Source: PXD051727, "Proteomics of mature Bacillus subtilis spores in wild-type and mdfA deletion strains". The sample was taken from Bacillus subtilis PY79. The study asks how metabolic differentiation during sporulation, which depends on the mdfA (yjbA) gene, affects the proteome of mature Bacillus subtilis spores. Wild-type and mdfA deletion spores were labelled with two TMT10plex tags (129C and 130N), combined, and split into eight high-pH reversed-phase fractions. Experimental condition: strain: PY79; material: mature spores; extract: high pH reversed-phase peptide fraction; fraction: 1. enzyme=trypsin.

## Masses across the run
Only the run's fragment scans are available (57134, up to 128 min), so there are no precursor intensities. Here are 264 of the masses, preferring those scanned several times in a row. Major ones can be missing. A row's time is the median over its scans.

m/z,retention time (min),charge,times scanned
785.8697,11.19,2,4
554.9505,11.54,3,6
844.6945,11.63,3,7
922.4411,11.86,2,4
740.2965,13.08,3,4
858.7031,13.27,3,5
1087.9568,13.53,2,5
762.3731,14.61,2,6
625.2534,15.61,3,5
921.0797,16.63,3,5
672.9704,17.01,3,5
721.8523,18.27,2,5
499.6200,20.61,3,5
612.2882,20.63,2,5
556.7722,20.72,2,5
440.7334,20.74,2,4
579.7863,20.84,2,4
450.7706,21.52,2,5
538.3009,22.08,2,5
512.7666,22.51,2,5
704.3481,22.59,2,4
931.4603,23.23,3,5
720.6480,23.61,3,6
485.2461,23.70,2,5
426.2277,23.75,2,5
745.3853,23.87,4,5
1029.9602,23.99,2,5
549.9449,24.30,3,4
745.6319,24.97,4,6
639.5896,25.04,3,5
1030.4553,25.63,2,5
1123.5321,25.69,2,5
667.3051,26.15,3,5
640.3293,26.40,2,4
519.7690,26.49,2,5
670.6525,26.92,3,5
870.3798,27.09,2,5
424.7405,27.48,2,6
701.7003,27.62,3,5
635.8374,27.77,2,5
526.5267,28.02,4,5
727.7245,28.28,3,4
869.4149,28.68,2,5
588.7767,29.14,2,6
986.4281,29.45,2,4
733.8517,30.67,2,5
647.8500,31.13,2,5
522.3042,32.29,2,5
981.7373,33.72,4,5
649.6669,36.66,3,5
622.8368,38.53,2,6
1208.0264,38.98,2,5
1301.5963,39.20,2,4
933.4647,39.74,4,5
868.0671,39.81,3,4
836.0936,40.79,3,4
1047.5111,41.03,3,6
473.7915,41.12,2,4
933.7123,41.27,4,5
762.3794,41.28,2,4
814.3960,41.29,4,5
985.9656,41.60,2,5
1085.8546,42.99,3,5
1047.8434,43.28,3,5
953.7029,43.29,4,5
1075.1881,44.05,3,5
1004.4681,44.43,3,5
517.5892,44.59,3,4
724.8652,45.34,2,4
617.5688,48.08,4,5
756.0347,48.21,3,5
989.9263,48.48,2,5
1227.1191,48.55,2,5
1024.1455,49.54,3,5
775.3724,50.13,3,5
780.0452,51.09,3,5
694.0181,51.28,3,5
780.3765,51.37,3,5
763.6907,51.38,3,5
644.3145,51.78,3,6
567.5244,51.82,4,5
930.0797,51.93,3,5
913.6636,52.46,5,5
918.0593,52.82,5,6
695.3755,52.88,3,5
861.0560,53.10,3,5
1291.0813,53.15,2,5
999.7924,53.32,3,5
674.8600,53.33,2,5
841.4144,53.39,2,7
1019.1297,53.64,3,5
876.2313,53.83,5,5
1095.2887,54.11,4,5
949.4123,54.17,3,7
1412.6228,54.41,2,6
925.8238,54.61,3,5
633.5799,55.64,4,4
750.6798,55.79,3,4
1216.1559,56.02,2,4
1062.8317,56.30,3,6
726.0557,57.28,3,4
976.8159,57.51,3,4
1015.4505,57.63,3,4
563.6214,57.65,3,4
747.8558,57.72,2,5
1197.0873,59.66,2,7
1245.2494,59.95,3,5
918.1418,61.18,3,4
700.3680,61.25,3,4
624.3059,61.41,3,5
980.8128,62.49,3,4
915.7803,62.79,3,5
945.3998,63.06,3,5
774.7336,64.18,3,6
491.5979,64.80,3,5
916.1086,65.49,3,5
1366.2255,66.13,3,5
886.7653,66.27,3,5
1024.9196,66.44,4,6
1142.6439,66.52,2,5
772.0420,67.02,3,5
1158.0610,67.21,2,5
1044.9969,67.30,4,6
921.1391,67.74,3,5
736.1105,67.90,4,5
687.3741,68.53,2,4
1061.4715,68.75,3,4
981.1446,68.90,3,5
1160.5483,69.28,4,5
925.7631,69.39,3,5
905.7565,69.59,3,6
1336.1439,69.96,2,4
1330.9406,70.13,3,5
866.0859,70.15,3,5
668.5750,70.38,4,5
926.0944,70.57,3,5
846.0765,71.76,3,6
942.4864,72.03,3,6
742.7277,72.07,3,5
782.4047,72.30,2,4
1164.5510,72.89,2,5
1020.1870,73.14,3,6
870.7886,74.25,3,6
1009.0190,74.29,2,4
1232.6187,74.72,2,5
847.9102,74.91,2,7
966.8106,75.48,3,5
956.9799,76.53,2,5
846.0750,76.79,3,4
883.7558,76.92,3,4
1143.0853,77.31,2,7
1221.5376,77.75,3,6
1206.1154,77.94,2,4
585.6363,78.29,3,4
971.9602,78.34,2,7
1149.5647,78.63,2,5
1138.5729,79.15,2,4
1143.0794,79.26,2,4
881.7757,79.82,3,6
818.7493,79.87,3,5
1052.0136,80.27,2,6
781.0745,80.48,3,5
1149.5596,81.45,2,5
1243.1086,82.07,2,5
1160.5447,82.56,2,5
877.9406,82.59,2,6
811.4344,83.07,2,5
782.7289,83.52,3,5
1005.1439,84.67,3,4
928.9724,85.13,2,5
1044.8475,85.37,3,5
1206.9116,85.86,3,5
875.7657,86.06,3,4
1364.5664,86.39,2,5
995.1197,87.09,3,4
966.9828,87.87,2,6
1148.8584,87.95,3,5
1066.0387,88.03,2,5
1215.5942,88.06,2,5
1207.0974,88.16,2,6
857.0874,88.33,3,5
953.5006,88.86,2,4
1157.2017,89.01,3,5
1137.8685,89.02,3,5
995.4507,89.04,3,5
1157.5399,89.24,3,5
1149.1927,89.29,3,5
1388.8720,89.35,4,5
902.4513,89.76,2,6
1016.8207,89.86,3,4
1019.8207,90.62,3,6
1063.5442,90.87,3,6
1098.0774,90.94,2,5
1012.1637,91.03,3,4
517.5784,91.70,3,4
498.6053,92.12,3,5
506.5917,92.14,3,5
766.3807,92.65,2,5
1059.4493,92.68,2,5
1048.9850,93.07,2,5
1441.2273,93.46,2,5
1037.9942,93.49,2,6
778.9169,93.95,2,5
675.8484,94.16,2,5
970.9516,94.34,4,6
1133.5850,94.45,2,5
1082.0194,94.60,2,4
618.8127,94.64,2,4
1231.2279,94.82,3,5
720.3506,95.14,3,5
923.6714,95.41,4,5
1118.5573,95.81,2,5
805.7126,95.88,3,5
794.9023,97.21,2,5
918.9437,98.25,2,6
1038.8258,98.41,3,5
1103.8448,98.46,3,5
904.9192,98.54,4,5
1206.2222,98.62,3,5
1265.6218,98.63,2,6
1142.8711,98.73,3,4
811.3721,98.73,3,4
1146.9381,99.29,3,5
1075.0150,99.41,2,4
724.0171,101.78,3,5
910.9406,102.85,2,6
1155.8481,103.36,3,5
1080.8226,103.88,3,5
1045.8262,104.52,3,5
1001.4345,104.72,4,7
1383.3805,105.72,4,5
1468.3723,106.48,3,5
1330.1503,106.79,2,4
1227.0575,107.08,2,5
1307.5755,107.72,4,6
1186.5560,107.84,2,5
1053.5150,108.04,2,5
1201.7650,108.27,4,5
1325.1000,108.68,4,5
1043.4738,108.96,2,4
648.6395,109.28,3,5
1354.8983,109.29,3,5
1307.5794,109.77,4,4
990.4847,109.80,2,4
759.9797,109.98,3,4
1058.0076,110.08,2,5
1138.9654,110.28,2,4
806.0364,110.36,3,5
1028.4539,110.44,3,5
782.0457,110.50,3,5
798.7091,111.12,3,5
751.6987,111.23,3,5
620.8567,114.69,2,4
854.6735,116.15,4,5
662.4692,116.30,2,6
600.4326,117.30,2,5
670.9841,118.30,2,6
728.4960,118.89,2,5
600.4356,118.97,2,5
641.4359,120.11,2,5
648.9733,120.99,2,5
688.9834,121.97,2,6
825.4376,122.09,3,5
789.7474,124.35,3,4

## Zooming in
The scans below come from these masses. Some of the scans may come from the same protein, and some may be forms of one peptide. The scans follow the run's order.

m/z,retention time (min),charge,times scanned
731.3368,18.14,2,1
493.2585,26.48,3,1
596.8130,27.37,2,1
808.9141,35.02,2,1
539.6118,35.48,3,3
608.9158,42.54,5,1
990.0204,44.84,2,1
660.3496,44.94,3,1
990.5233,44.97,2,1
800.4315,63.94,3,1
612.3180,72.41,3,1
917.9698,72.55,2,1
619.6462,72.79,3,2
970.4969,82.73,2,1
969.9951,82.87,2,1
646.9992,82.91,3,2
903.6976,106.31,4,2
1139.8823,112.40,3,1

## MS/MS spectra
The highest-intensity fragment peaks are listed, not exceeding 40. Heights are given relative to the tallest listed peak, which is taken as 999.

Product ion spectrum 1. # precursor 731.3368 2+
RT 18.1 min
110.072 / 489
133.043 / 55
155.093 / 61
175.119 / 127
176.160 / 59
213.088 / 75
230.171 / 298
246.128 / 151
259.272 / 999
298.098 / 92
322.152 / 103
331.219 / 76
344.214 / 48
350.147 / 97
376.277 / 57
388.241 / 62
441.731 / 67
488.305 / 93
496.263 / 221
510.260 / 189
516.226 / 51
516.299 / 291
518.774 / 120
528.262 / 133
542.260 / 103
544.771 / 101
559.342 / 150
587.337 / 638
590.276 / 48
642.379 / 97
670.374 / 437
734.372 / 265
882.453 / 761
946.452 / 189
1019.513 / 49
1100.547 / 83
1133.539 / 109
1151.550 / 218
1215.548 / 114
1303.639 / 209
Peaks accounted for: 516.226 is y4; 331.219 is b1 +[TMT6plex]-T; 388.241 is b2 +G; 516.299 is b3 +Q; 587.337 is b4 +A; 734.372 is b5 +M[Oxidation]; 946.452 is b7 +PD; 542.260 is b8²⁺ +H; 670.374 is b5-CH4SO; 882.453 is b7-CH4SO; 1019.513 is b8-CH4SO; 488.305 is a3; 559.342 is a4; 350.147 is int. PDH; 110.072 is Imm-H; 133.043 is Imm-C(cam); 230.171 is whole tag
Best hit: [TMT6plex]-TGQAM[Oxidation]PDHC[Carbamidomethyl]LS
Confidence: 0.99
Next best: -

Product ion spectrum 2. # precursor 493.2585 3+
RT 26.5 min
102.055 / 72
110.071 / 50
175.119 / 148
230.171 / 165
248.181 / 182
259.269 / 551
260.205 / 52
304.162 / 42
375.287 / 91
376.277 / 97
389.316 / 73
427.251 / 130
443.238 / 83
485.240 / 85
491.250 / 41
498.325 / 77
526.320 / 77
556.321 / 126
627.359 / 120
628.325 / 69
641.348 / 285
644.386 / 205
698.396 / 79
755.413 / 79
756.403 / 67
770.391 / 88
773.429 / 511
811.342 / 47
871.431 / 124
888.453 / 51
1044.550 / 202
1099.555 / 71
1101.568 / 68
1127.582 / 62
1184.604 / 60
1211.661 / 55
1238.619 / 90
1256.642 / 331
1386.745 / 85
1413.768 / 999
Peaks accounted for: 175.119 is y1 +R; 304.162 is y2 +E; 644.386 is y5 +ALR; 773.429 is y6 +E; 888.453 is y7 +D; 1044.550 is y9 +GV; 491.250 is b3 +[TMT6plex]-GM[Oxidation]G; 443.238 is y3-NH3; 556.321 is y4-NH3; 627.359 is y5-NH3; 755.413 is y6-H2O; 756.403 is y6-NH3; 871.431 is y7-NH3; 1127.582 is y10-CH4SO; 427.251 is b3-CH4SO; 526.320 is b4-CH4SO; 641.348 is b5-CH4SO; 770.391 is b6-CH4SO; 102.055 is Imm-E; 230.171 is whole tag
Best hit: [TMT6plex]-GM[Oxidation]GVDEALRER
Confidence: 0.99
Next best: -

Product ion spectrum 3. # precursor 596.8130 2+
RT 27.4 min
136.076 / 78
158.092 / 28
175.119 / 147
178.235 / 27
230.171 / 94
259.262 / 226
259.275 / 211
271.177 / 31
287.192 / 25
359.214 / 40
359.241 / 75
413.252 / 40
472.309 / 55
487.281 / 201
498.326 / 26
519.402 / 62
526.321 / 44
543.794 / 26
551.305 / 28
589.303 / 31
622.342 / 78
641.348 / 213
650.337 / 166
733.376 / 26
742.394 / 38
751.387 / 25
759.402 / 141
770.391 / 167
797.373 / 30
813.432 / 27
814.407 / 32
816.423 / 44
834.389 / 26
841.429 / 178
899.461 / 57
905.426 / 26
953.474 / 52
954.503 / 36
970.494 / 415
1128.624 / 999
Relative to scan 2, the neutral mass is about 285.14 Da lighter. Shared peaks include that scan's y1. Shifted by that mass: that scan's y5 to 359.241 (y3 here), y9 to 759.402 (y7 here).
Peaks accounted for: 175.119 is y1 +R; 359.241 is y3 +AL; 759.402 is y7; 287.192 is b1 +[TMT6plex]-G; 834.389 is b6; 905.426 is b7 +A; 158.092 is y1-NH3; 271.177 is y2-NH3; 526.321 is b4-CH4SO; 641.348 is b5-CH4SO; 770.391 is b6-CH4SO; 841.429 is b7-CH4SO; 230.171 is whole tag
Best hit: [TMT6plex]-GM[Oxidation]GVDEALR
Confidence: 0.90
Next best: -

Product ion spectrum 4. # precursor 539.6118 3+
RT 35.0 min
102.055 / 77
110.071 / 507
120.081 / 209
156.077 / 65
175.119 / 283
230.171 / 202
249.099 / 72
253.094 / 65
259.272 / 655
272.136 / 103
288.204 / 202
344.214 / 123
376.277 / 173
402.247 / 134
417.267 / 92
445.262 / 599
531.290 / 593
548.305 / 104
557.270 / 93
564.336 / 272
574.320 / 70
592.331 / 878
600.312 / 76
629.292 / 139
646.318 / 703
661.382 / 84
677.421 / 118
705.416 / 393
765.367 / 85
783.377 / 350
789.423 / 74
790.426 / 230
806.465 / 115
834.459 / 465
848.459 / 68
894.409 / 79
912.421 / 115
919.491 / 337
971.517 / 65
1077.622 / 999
Peaks accounted for: 175.119 is y1 +R; 402.247 is y3 +IN; 531.290 is y4 +E; 646.318 is y5 +N[Deamidated]; 783.377 is y6 +H; 912.421 is y7 +E; 344.214 is b1 +[TMT6plex]-N; 445.262 is b2 +T; 592.331 is b3 +F; 705.416 is b4 +I; 834.459 is b5 +E; 971.517 is b6 +H; 272.136 is y2-NH3; 629.292 is y5-NH3; 765.367 is y6-H2O; 894.409 is y7-H2O; 574.320 is b3-H2O; 417.267 is a2; 564.336 is a3; 677.421 is a4; 806.465 is a5; 253.094 is int. HN[Deamidated]; 102.055 is Imm-E; 110.071 is Imm-H; 120.081 is Imm-F; 230.171 is whole tag
Best hit: [TMT6plex]-NTFIEHN[Deamidated]EINR
Confidence: 0.99
Next best: -

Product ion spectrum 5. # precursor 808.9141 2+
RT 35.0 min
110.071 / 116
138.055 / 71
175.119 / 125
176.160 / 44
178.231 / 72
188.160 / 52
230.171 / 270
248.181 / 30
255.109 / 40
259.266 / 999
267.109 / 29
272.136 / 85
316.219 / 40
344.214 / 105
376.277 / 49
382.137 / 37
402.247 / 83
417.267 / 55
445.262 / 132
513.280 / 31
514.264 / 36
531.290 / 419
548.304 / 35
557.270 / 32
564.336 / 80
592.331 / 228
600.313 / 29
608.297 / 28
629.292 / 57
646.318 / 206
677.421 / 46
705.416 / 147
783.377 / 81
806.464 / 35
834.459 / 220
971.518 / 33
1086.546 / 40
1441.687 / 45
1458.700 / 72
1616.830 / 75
The same neutral mass as scan 4, in a different charge state and at about the same time. Recurring here: that scan's b4, b5, b6, y1, y3, y4, y5 and y6.
Peaks accounted for: 175.119 is y1 +R; 402.247 is y3 +IN; 531.290 is y4 +E; 646.318 is y5 +N[Deamidated]; 783.377 is y6 +H; 344.214 is b1 +[TMT6plex]-N; 445.262 is b2 +T; 592.331 is b3 +F; 705.416 is b4 +I; 834.459 is b5 +E; 971.518 is b6 +H; 1086.546 is b7 +N[Deamidated]; 608.297 is b8²⁺ +E; 272.136 is y2-NH3; 513.280 is y4-H2O; 514.264 is y4-NH3; 629.292 is y5-NH3; 316.219 is a1; 417.267 is a2; 564.336 is a3; 677.421 is a4; 806.464 is a5; 1616.830 is precursor; 267.109 is int. EH; 382.137 is int. EHN[Deamidated]; 110.071 is Imm-H; 230.171 is whole tag
Best hit: [TMT6plex]-NTFIEHN[Deamidated]EINR
Confidence: 0.99
Next best: -

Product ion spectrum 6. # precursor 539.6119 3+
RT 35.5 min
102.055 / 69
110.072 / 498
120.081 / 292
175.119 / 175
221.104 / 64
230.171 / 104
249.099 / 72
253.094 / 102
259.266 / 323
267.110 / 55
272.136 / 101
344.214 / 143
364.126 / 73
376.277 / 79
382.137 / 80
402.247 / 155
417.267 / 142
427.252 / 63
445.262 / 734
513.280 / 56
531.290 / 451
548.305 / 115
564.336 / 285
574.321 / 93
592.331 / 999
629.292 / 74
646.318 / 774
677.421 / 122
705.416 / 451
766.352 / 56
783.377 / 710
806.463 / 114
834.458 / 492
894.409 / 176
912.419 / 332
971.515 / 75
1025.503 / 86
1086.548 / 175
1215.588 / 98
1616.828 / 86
Same neutral mass as scan 5, at another charge and at about the same time. Shared peaks include scan 5's b5, b6, b7, y1, y3, y4, y5 and y6.
Peaks accounted for: 175.119 is y1 +R; 402.247 is y3 +IN; 531.290 is y4 +E; 646.318 is y5 +N[Deamidated]; 783.377 is y6 +H; 912.419 is y7 +E; 1025.503 is y8 +I; 344.214 is b1 +[TMT6plex]-N; 445.262 is b2 +T; 592.331 is b3 +F; 705.416 is b4 +I; 834.458 is b5 +E; 971.515 is b6 +H; 1086.548 is b7 +N[Deamidated]; 1215.588 is b8 +E; 272.136 is y2-NH3; 513.280 is y4-H2O; 629.292 is y5-NH3; 766.352 is y6-NH3; 894.409 is y7-H2O; 427.252 is b2-H2O; 574.321 is b3-H2O; 417.267 is a2; 564.336 is a3; 677.421 is a4; 806.463 is a5; 1616.828 is precursor; 249.099 is int. EH-H2O; 253.094 is int. HN[Deamidated]; 267.110 is int. EH; 364.126 is int. EHN[Deamidated]-H2O; 382.137 is int. EHN[Deamidated]; 102.055 is Imm-E; 110.072 is Imm-H; 120.081 is Imm-F; 230.171 is whole tag
Best hit: [TMT6plex]-NTFIEHN[Deamidated]EINR
Confidence: 0.99
Next best: -

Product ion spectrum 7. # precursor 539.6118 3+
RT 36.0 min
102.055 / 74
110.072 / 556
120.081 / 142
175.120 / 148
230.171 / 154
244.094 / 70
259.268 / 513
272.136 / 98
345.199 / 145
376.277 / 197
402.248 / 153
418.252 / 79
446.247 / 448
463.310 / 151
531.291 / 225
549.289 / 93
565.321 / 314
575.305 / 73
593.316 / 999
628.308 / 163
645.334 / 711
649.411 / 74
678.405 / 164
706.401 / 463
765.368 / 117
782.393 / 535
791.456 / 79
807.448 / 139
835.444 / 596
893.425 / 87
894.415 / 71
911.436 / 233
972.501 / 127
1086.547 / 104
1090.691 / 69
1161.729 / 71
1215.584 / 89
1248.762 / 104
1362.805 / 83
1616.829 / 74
The same precursor as scan 4. A modification may sit on another residue here, which would move the fragments between the two sites. The peaks in common include scan 4's y1, y3 and y4.
Peaks accounted for: 175.120 is y1 +R; 402.248 is y3 +IN; 531.291 is y4 +E; 645.334 is y5 +N; 782.393 is y6 +H; 911.436 is y7 +E; 345.199 is b1 +[TMT6plex]-N[Deamidated]; 446.247 is b2 +T; 593.316 is b3 +F; 706.401 is b4 +I; 835.444 is b5 +E; 972.501 is b6 +H; 1086.547 is b7 +N; 1215.584 is b8 +E; 272.136 is y2-NH3; 628.308 is y5-NH3; 765.368 is y6-NH3; 893.425 is y7-H2O; 894.415 is y7-NH3; 575.305 is b3-H2O; 418.252 is a2; 565.321 is a3; 678.405 is a4; 807.448 is a5; 1616.829 is precursor; 244.094 is int. NE; 102.055 is Imm-E; 110.072 is Imm-H; 120.081 is Imm-F; 230.171 is whole tag
Best hit: [TMT6plex]-N[Deamidated]TFIEHNEINR
Confidence: 0.99
Next best: -

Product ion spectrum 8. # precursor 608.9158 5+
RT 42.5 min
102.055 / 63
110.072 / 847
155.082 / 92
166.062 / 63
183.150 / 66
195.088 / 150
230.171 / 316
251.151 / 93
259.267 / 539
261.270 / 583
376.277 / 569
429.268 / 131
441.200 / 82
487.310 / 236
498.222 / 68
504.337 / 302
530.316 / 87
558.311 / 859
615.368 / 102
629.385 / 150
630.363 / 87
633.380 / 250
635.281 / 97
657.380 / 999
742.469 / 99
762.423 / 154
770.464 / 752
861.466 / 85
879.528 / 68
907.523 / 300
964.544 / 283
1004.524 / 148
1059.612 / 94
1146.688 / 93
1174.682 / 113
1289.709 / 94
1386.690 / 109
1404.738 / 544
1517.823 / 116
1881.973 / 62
Peaks accounted for: 376.277 is y1 +K[TMT6plex]; 504.337 is y2 +Q; 633.380 is y3 +E; 762.423 is y4 +E; 1004.524 is y7 +GGQ; 1386.690 is y11; 429.268 is b3 +[TMT6plex]-AGA; 558.311 is b4 +E; 657.380 is b5 +V; 770.464 is b6 +I; 907.523 is b7 +H; 964.544 is b8 +G; 1174.682 is b10 +PL; 1289.709 is b11 +N[Deamidated]; 1404.738 is b12 +D; 1517.823 is b13 +I; 487.310 is y2-NH3; 615.368 is y3-H2O; 1881.973 is b17-H2O; 530.316 is a4; 629.385 is a5; 742.469 is a6; 879.528 is a7; 1146.688 is a10; 155.082 is int. GP; 195.088 is int. HG; 251.151 is int. IH; 441.200 is int. PLN[Deamidated]D; 102.055 is Imm-E; 110.072 is Imm-H; 230.171 is whole tag
Best hit: [TMT6plex]-AGAEVIHGPLN[Deamidated]DIHTSGHGGQEEQK[TMT6plex]
Confidence: 0.98
Next best: -

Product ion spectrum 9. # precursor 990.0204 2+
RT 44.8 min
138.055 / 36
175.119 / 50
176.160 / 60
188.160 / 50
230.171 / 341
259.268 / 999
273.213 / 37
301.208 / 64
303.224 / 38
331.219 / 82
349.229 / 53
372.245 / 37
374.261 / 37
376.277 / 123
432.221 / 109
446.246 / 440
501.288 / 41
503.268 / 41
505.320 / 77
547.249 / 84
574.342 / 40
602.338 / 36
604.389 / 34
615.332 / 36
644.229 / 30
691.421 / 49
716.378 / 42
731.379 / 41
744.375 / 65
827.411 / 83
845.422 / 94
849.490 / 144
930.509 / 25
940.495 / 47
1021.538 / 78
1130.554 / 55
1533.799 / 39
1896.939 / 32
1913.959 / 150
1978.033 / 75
Peaks accounted for: 376.277 is y1 +K[TMT6plex]; 505.320 is y2 +E; 604.389 is y3 +V; 691.421 is y4 +S; 849.490 is y6 +GT; 1021.538 is y8 +GD; 1533.799 is y13; 331.219 is b1 +[TMT6plex]-T; 446.246 is b2 +D; 503.268 is b3 +G; 602.338 is b4 +V; 731.379 is b5 +E; 845.422 is b6 +N; 1130.554 is b9 +IGD; 827.411 is b6-H2O; 940.495 is b7-H2O; 303.224 is a1; 574.342 is a4; 230.171 is whole tag
Best hit: [TMT6plex]-TDGVENIGDGTSVEK[TMT6plex]
Confidence: 0.99
Next best: -

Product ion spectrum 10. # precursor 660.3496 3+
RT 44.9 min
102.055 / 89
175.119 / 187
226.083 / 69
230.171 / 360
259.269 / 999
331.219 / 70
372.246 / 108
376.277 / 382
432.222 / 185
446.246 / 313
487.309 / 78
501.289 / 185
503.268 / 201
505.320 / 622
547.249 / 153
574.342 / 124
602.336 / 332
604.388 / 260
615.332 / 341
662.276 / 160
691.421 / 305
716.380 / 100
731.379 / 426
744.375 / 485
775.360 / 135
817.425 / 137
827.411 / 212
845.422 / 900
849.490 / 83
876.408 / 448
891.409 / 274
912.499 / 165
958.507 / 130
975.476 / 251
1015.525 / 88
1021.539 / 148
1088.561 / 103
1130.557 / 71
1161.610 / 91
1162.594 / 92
The same neutral mass as scan 9, in a different charge state and at about the same time. Recurring here: that scan's b6, b9, y1, y2, y3, y4, y6 and y8.
Peaks accounted for: 376.277 is y1 +K[TMT6plex]; 505.320 is y2 +E; 604.388 is y3 +V; 691.421 is y4 +S; 849.490 is y6 +GT; 1021.539 is y8 +GD; 331.219 is b1 +[TMT6plex]-T; 446.246 is b2 +D; 503.268 is b3 +G; 602.336 is b4 +V; 731.379 is b5 +E; 845.422 is b6 +N; 958.507 is b7 +I; 1015.525 is b8 +G; 1130.557 is b9 +D; 487.309 is y2-H2O; 827.411 is b6-H2O; 574.342 is a4; 817.425 is a6; 102.055 is Imm-E; 230.171 is whole tag
Best hit: [TMT6plex]-TDGVENIGDGTSVEK[TMT6plex]
Confidence: 0.99
Next best: -
Probable second peptide in the scan: [TMT6plex]-AAENEM[Oxidation]IVTLDDQER, 3+, precursor 660.32. Ions: 175.119 is y1; 372.246 is b2; 432.222 is y3; 501.289 is b3; 547.249 is y4; 615.332 is b4; 662.276 is y5; 744.375 is b5; 775.360 is y6; 876.408 is y7; 891.409 is b6; 975.476 is y8; 1088.561 is y9

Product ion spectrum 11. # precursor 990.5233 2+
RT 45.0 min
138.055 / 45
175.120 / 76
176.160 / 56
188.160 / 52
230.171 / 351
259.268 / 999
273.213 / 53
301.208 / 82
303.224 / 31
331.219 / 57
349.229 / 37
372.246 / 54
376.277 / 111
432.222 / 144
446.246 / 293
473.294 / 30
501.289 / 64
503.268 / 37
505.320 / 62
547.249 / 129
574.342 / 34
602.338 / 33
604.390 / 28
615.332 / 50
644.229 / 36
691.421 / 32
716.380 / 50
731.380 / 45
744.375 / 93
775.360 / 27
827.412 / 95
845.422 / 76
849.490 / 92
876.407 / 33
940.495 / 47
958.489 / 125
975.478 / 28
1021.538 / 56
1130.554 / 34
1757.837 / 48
Peaks accounted for: 376.277 is y1 +K[TMT6plex]; 505.320 is y2 +E; 604.390 is y3 +V; 691.421 is y4 +S; 849.490 is y6 +GT; 1021.538 is y8 +GD; 331.219 is b1 +[TMT6plex]-T; 446.246 is b2 +D; 503.268 is b3 +G; 602.338 is b4 +V; 731.380 is b5 +E; 845.422 is b6 +N; 1130.554 is b9 +IGD; 827.412 is b6-H2O; 940.495 is b7-H2O; 303.224 is a1; 574.342 is a4; 230.171 is whole tag
Best hit: [TMT6plex]-TDGVENIGDGTSVEK[TMT6plex] isolated at M+1
Confidence: 0.99
Next best: -

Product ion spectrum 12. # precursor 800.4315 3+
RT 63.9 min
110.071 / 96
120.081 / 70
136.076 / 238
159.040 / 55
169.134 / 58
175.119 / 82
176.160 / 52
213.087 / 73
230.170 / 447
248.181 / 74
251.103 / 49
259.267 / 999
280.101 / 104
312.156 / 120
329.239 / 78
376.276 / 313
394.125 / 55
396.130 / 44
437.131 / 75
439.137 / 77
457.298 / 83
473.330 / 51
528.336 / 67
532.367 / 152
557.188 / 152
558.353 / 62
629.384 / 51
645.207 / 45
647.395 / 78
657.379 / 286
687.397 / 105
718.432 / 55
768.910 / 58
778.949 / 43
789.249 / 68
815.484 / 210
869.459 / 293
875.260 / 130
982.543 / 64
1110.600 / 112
Peaks accounted for: 376.276 is y1 +K[TMT6plex]; 532.367 is y3 +GV; 647.395 is y4 +D; 718.432 is y5 +A; 815.484 is y6 +P; 329.239 is b1 +[TMT6plex]-V; 457.298 is b2 +Q; 528.336 is b3 +A; 657.379 is b4 +E; 869.459 is b6 +PD; 982.543 is b7 +L; 1110.600 is b8 +Q; 629.384 is y4-H2O; 312.156 is int. PVD; 136.076 is Imm-Y; 230.170 is whole tag
Best hit: [TMT6plex]-VQAEPDLQPVDYPADGVK[TMT6plex]
Confidence: 0.99
Next best: -

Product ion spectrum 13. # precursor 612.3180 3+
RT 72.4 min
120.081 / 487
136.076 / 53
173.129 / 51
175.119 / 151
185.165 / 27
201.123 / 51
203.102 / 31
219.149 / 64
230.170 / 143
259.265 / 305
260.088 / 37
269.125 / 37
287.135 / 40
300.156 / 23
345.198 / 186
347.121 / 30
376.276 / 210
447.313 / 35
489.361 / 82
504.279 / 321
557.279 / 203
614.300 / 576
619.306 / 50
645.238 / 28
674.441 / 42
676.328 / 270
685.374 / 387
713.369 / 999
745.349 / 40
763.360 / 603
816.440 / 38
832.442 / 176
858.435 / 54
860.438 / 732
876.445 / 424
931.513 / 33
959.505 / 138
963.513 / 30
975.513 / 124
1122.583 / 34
Peaks accounted for: 175.119 is y1 +R; 504.279 is y4 +SLE; 619.306 is y5 +D; 676.328 is y6 +G; 763.360 is y7 +S; 876.445 is y8 +L; 975.513 is y9 +V; 1122.583 is y10 +F; 345.198 is b1 +[TMT6plex]-D; 557.279 is b3 +PD; 614.300 is b4 +G; 713.369 is b5 +V; 860.438 is b6 +F; 959.505 is b7 +V; 287.135 is y2-NH3; 745.349 is y7-H2O; 858.435 is y8-H2O; 685.374 is a5; 832.442 is a6; 931.513 is a7; 173.129 is int. LS-CO; 201.123 is int. LS; 260.088 is int. SGD; 347.121 is int. SGDS; 120.081 is Imm-F; 230.170 is whole tag
Best hit: [TMT6plex]-DPDGVFVLSGDSLER
Confidence: 0.99
Next best: -

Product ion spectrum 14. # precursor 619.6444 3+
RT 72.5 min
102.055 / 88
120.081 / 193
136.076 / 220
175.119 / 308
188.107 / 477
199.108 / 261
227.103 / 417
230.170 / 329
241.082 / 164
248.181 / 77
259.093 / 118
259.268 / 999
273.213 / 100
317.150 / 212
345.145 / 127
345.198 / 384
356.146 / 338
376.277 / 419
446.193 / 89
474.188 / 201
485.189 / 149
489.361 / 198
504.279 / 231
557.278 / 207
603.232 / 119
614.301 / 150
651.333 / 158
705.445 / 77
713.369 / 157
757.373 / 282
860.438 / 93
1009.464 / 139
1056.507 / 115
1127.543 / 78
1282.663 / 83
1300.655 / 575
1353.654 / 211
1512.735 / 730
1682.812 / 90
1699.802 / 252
Relative to scan 13, this peptide measures about 21.98 Da heavier. Recurring here: scan 13's b1, b3, b4, b5, b6, y1 and y4.
Peaks accounted for: 175.119 is y1 +R; 504.279 is y4 +SLE; 1300.655 is y12; 1512.735 is y14 +PD; 345.198 is b1 +[TMT6plex]-D; 557.278 is b3 +PD; 614.301 is b4 +G; 713.369 is b5 +V; 860.438 is b6 +F; 1353.654 is b11; 1682.812 is b14 +SLE; 1127.543 is y10-NH3; 102.055 is Imm-E; 120.081 is Imm-F; 230.170 is whole tag
Best hit: [TMT6plex]-DPDGVFVLSGDSLER with a sodium ion in place of a proton (+21.982 Da); the site is not settled
Confidence: 0.90
Next best: -

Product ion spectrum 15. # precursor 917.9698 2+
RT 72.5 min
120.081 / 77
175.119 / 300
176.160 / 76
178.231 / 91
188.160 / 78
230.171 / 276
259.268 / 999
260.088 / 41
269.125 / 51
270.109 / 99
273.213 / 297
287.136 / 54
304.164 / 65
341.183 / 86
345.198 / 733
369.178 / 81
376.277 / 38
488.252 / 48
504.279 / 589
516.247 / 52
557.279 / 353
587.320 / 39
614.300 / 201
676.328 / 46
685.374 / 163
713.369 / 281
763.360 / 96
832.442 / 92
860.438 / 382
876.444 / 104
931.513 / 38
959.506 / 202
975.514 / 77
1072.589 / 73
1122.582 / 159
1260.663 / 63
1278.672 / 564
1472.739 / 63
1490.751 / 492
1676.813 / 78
Same neutral mass as scan 13, in a different charge state and at about the same time. Recurring here: scan 13's b7, y1, y4, y6, y7, y8, y9 and y10.
Peaks accounted for: 175.119 is y1 +R; 304.164 is y2 +E; 504.279 is y4 +SL; 676.328 is y6 +GD; 763.360 is y7 +S; 876.444 is y8 +L; 975.514 is y9 +V; 1122.582 is y10 +F; 1278.672 is y12 +GV; 1490.751 is y14 +PD; 345.198 is b1 +[TMT6plex]-D; 557.279 is b3 +PD; 614.300 is b4 +G; 713.369 is b5 +V; 860.438 is b6 +F; 959.506 is b7 +V; 1072.589 is b8 +L; 287.136 is y2-NH3; 1260.663 is y12-H2O; 1472.739 is y14-H2O; 685.374 is a5; 832.442 is a6; 931.513 is a7; 260.088 is int. SGD; 270.109 is int. PDG; 369.178 is int. PDGV; 516.247 is int. PDGVF; 120.081 is Imm-F; 230.171 is whole tag
Best hit: [TMT6plex]-DPDGVFVLSGDSLER
Confidence: 0.99
Next best: -

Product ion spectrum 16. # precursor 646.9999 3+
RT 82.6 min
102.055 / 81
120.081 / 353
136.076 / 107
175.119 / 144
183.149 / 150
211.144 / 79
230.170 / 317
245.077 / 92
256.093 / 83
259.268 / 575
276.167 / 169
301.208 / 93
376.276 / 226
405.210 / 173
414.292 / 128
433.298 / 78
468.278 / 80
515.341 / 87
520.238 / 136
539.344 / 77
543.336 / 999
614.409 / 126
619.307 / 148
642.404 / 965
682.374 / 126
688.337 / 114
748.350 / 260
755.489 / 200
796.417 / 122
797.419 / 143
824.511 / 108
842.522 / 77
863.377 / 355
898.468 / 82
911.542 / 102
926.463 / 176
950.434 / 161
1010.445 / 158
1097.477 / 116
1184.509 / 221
Peaks accounted for: 175.119 is y1 +R; 276.167 is y2 +T; 405.210 is y3 +E; 520.238 is y4 +D; 619.307 is y5 +V; 748.350 is y6 +E; 863.377 is y7 +D; 1010.445 is y8 +F; 1097.477 is y9 +S; 1184.509 is y10 +S; 301.208 is b1 +[TMT6plex]-A; 414.292 is b2 +L; 543.336 is b3 +E; 642.404 is b4 +V; 755.489 is b5 +I; 842.522 is b6 +S; 824.511 is b6-H2O; 911.542 is b7-H2O; 515.341 is a3; 614.409 is a4; 245.077 is int. DE; 102.055 is Imm-E; 120.081 is Imm-F; 230.170 is whole tag
Best hit: [TMT6plex]-ALEVISSFDEVDETR
Confidence: 0.99
Next best: -

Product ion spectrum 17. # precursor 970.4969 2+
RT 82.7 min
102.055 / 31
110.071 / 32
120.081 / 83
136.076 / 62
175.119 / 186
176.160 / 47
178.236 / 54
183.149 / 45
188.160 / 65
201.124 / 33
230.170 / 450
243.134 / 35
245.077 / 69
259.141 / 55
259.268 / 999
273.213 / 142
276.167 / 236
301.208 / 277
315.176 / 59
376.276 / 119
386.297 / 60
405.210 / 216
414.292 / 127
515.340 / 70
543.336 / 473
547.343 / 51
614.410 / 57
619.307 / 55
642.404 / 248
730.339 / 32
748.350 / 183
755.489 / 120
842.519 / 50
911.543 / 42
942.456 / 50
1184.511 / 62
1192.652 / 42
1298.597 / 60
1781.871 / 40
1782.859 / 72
Peaks accounted for: 175.119 is y1 +R; 276.167 is y2 +T; 405.210 is y3 +E; 619.307 is y5 +VD; 748.350 is y6 +E; 1184.511 is y10; 301.208 is b1 +[TMT6plex]-A; 414.292 is b2 +L; 543.336 is b3 +E; 642.404 is b4 +V; 755.489 is b5 +I; 842.519 is b6 +S; 259.141 is y2-NH3; 730.339 is y6-H2O; 911.543 is b7-H2O; 273.213 is a1; 386.297 is a2; 515.340 is a3; 614.410 is a4; 201.124 is int. IS; 243.134 is int. LE; 245.077 is int. DE; 102.055 is Imm-E; 120.081 is Imm-F; 230.170 is whole tag
Best hit: [TMT6plex]-ALEVISSFDEVDETR isolated at M+1
Confidence: 0.99
Next best: -

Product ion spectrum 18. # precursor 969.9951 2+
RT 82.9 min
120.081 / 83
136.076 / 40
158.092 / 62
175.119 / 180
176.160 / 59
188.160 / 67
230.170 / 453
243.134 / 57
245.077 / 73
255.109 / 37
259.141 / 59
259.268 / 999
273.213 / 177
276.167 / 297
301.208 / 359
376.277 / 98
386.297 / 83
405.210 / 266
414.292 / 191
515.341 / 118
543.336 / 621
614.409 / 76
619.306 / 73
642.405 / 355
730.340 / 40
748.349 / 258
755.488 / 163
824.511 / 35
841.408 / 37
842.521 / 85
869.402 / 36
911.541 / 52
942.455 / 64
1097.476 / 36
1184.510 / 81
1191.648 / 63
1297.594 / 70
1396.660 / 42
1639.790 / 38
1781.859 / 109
The same neutral mass as scan 16, at another charge and at about the same time. Shared peaks include that scan's b6, y1, y2, y3, y5, y6, y9 and y10.
Peaks accounted for: 175.119 is y1 +R; 276.167 is y2 +T; 405.210 is y3 +E; 619.306 is y5 +VD; 748.349 is y6 +E; 1097.476 is y9 +SFD; 1184.510 is y10 +S; 1297.594 is y11 +I; 1396.660 is y12 +V; 301.208 is b1 +[TMT6plex]-A; 414.292 is b2 +L; 543.336 is b3 +E; 642.405 is b4 +V; 755.488 is b5 +I; 842.521 is b6 +S; 1191.648 is b9 +SFD; 158.092 is y1-NH3; 259.141 is y2-NH3; 730.340 is y6-H2O; 824.511 is b6-H2O; 911.541 is b7-H2O; 273.213 is a1; 386.297 is a2; 515.341 is a3; 614.409 is a4; 243.134 is int. LE; 245.077 is int. DE; 120.081 is Imm-F; 230.170 is whole tag
Best hit: [TMT6plex]-ALEVISSFDEVDETR
Confidence: 0.99
Next best: -

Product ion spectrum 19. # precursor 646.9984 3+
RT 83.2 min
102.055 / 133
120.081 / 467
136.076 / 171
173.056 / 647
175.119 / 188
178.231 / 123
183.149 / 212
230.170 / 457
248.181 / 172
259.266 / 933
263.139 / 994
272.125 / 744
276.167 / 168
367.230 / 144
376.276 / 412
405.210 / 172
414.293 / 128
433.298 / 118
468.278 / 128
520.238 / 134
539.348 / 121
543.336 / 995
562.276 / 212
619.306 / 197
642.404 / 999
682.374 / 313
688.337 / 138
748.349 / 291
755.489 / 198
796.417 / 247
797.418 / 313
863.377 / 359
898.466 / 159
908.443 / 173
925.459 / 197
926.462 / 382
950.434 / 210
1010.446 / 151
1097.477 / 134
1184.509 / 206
Same neutral mass as scan 18, at another charge and at about the same time. Recurring here: scan 18's b5, y1, y2, y3, y5, y6, y9 and y10.
Peaks accounted for: 175.119 is y1 +R; 276.167 is y2 +T; 405.210 is y3 +E; 520.238 is y4 +D; 619.306 is y5 +V; 748.349 is y6 +E; 863.377 is y7 +D; 1010.446 is y8 +F; 1097.477 is y9 +S; 1184.509 is y10 +S; 414.293 is b2 +[TMT6plex]-AL; 543.336 is b3 +E; 642.404 is b4 +V; 755.489 is b5 +I; 102.055 is Imm-E; 120.081 is Imm-F; 230.170 is whole tag
Best hit: [TMT6plex]-ALEVISSFDEVDETR
Confidence: 0.99
Next best: -

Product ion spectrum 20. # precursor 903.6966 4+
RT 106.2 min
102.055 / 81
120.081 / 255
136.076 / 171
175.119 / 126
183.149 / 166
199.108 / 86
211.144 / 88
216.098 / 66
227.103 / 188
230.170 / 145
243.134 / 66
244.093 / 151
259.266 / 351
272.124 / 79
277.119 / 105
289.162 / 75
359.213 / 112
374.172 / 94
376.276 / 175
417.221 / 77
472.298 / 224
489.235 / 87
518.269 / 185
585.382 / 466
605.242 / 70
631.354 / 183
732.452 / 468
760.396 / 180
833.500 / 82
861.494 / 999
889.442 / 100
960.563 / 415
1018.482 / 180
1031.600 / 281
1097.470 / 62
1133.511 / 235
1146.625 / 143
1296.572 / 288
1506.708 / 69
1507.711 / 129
Peaks accounted for: 175.119 is y1 +R; 289.162 is y2 +N; 417.221 is y3 +Q; 518.269 is y4 +T; 631.354 is y5 +L; 760.396 is y6 +E; 889.442 is y7 +E; 1018.482 is y8 +E; 1133.511 is y9 +D; 1296.572 is y10 +Y; 1506.708 is y12 +PL; 359.213 is b1 +[TMT6plex]-E; 472.298 is b2 +L; 585.382 is b3 +L; 732.452 is b4 +F; 861.494 is b5 +E; 960.563 is b6 +V; 1031.600 is b7 +A; 1146.625 is b8 +N[Deamidated]; 833.500 is a5; 183.149 is int. PL-CO; 199.108 is int. TP; 211.144 is int. PL; 216.098 is int. NT; 227.103 is int. PE; 243.134 is int. LE; 244.093 is int. N[Deamidated]Q; 277.119 is int. FE; 374.172 is int. PEF; 489.235 is int. PLYD; 102.055 is Imm-E; 120.081 is Imm-F; 136.076 is Imm-Y; 230.170 is whole tag; 1507.711 is y12 iso1
Best hit: [TMT6plex]-ELLFEVAN[Deamidated]QLENTPEFPLYDEEELTQNR isolated at M+1
Confidence: 0.80
Next best: [TMT6plex]-ELLFEVANQLEN[Deamidated]TPEFPLYDEEELTQNR isolated at M+1 (prob. 0.05)

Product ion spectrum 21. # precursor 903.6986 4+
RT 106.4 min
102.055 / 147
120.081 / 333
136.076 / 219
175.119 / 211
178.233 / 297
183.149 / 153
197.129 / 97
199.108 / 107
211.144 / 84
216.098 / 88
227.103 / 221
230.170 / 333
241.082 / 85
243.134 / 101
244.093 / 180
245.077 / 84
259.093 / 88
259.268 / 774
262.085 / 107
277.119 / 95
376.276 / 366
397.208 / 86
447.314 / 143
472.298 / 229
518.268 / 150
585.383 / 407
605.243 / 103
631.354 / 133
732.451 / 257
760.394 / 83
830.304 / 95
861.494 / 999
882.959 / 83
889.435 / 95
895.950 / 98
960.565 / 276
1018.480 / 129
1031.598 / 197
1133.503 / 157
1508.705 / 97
Peaks accounted for: 175.119 is y1 +R; 518.268 is y4 +TQN; 631.354 is y5 +L; 760.394 is y6 +E; 889.435 is y7 +E; 1018.480 is y8 +E; 1133.503 is y9 +D; 472.298 is b2 +[TMT6plex]-EL; 585.383 is b3 +L; 732.451 is b4 +F; 861.494 is b5 +E; 960.565 is b6 +V; 1031.598 is b7 +A; 183.149 is int. PL-CO; 199.108 is int. TP; 211.144 is int. PL; 216.098 is int. NT; 227.103 is int. PE; 241.082 is int. EE-H2O; 243.134 is int. LE; 244.093 is int. EN; 245.077 is int. DE; 259.093 is int. EE; 277.119 is int. FE; 102.055 is Imm-E; 120.081 is Imm-F; 136.076 is Imm-Y; 230.170 is whole tag
Best hit: [TMT6plex]-ELLFEVANQLENTPEFPLYDEEELTQNR isolated at M+2
Confidence: 0.40
Next best: [TMT6plex]-ELLFEVANQLEN[Deamidated]TPEFPLYDEEELTQNR isolated at M+1 (prob. 0.25); [TMT6plex]-ELLFEVAN[Deamidated]QLENTPEFPLYDEEELTQNR isolated at M+1 (prob. 0.15); [TMT6plex]-ELLFEVANQ[Deamidated]LENTPEFPLYDEEELTQNR isolated at M+1 (prob. 0.05)

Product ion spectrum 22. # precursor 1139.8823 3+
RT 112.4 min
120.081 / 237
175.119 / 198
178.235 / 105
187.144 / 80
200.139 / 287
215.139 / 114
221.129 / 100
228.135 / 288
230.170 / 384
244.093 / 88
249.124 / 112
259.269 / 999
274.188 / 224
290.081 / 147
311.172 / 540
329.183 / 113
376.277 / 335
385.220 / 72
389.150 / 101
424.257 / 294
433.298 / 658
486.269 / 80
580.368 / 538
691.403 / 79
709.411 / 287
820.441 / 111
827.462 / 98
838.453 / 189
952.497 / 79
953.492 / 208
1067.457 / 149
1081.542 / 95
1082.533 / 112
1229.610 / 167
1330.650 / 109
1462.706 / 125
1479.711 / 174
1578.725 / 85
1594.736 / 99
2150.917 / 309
Peaks accounted for: 376.277 is y1 +K[TMT6plex]; 433.298 is y2 +G; 580.368 is y3 +F; 709.411 is y4 +E; 838.453 is y5 +E; 952.497 is y6 +N; 1081.542 is y7 +E; 228.135 is b2 +NI; 329.183 is b3 +T; 691.403 is y4-H2O; 820.441 is y5-H2O; 311.172 is b3-H2O; 424.257 is b4-H2O; 200.139 is a2; 187.144 is int. IT-CO; 215.139 is int. IT; 221.129 is int. FT-CO; 244.093 is int. DQ; 249.124 is int. FT; 290.081 is int. C[Carbamidomethyl]E; 389.150 is int. C[Carbamidomethyl]EV; 120.081 is Imm-F; 230.170 is whole tag
Best hit: NITIVDDQGNEQLC[Carbamidomethyl]EVLFTFENEEFGK[TMT6plex]
Confidence: 0.90
Next best: -

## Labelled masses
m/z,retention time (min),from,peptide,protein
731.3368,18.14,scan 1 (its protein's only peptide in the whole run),[TMT6plex]-TGQAM[Oxidation]PDHC[Carbamidomethyl]LS,ybcF (rests on one peptide)
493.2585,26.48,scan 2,[TMT6plex]-GM[Oxidation]GVDEALRER,obg
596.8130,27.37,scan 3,[TMT6plex]-GM[Oxidation]GVDEALR,obg
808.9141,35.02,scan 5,[TMT6plex]-NTFIEHN[Deamidated]EINR,rnjA
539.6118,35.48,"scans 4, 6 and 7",[TMT6plex]-NTFIEHN[Deamidated]EINR,rnjA
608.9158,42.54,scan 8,[TMT6plex]-AGAEVIHGPLN[Deamidated]DIHTSGHGGQEEQK[TMT6plex],rnjA
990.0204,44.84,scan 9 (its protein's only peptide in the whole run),[TMT6plex]-TDGVENIGDGTSVEK[TMT6plex],fhuD (rests on one peptide)
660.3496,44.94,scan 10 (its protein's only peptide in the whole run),[TMT6plex]-TDGVENIGDGTSVEK[TMT6plex],fhuD (rests on one peptide)
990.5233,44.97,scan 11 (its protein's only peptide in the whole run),[TMT6plex]-TDGVENIGDGTSVEK[TMT6plex] isolated at M+1,fhuD (rests on one peptide)
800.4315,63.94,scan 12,[TMT6plex]-VQAEPDLQPVDYPADGVK[TMT6plex],cah
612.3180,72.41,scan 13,[TMT6plex]-DPDGVFVLSGDSLER,obg
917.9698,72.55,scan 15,[TMT6plex]-DPDGVFVLSGDSLER,obg
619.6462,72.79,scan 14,[TMT6plex]-DPDGVFVLSGDSLER + a sodium ion in place of a proton (+21.982 Da) (site open),obg
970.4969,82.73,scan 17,[TMT6plex]-ALEVISSFDEVDETR isolated at M+1,cah
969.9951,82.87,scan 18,[TMT6plex]-ALEVISSFDEVDETR,cah
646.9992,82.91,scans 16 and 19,[TMT6plex]-ALEVISSFDEVDETR,cah
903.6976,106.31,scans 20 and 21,[TMT6plex]-ELLFEVAN[Deamidated]QLENTPEFPLYDEEELTQNR isolated at M+1 (uncertain),obg
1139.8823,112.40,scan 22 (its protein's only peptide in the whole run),NITIVDDQGNEQLC[Carbamidomethyl]EVLFTFENEEFGK[TMT6plex],yrzB (rests on one peptide)

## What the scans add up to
- Scans 2, 3, 13, 14, 15, 20 and 21: 4 peptides of GTPase Obg (obg, P20964). These scans cover residues 319-346, 363-377 and 399-409 of its 428 residues.
- Scans 4, 5, 6, 7 and 8: 2 peptides of Ribonuclease J1 (rnjA, Q45493). These scans cover residues 277-287 and 351-375 of its 555 residues.
- Scans 12, 16, 17, 18 and 19: 2 peptides of Cephalosporin-C deacetylase (cah, P94388). These scans cover residues 38-55 and 160-174 of its 318 residues.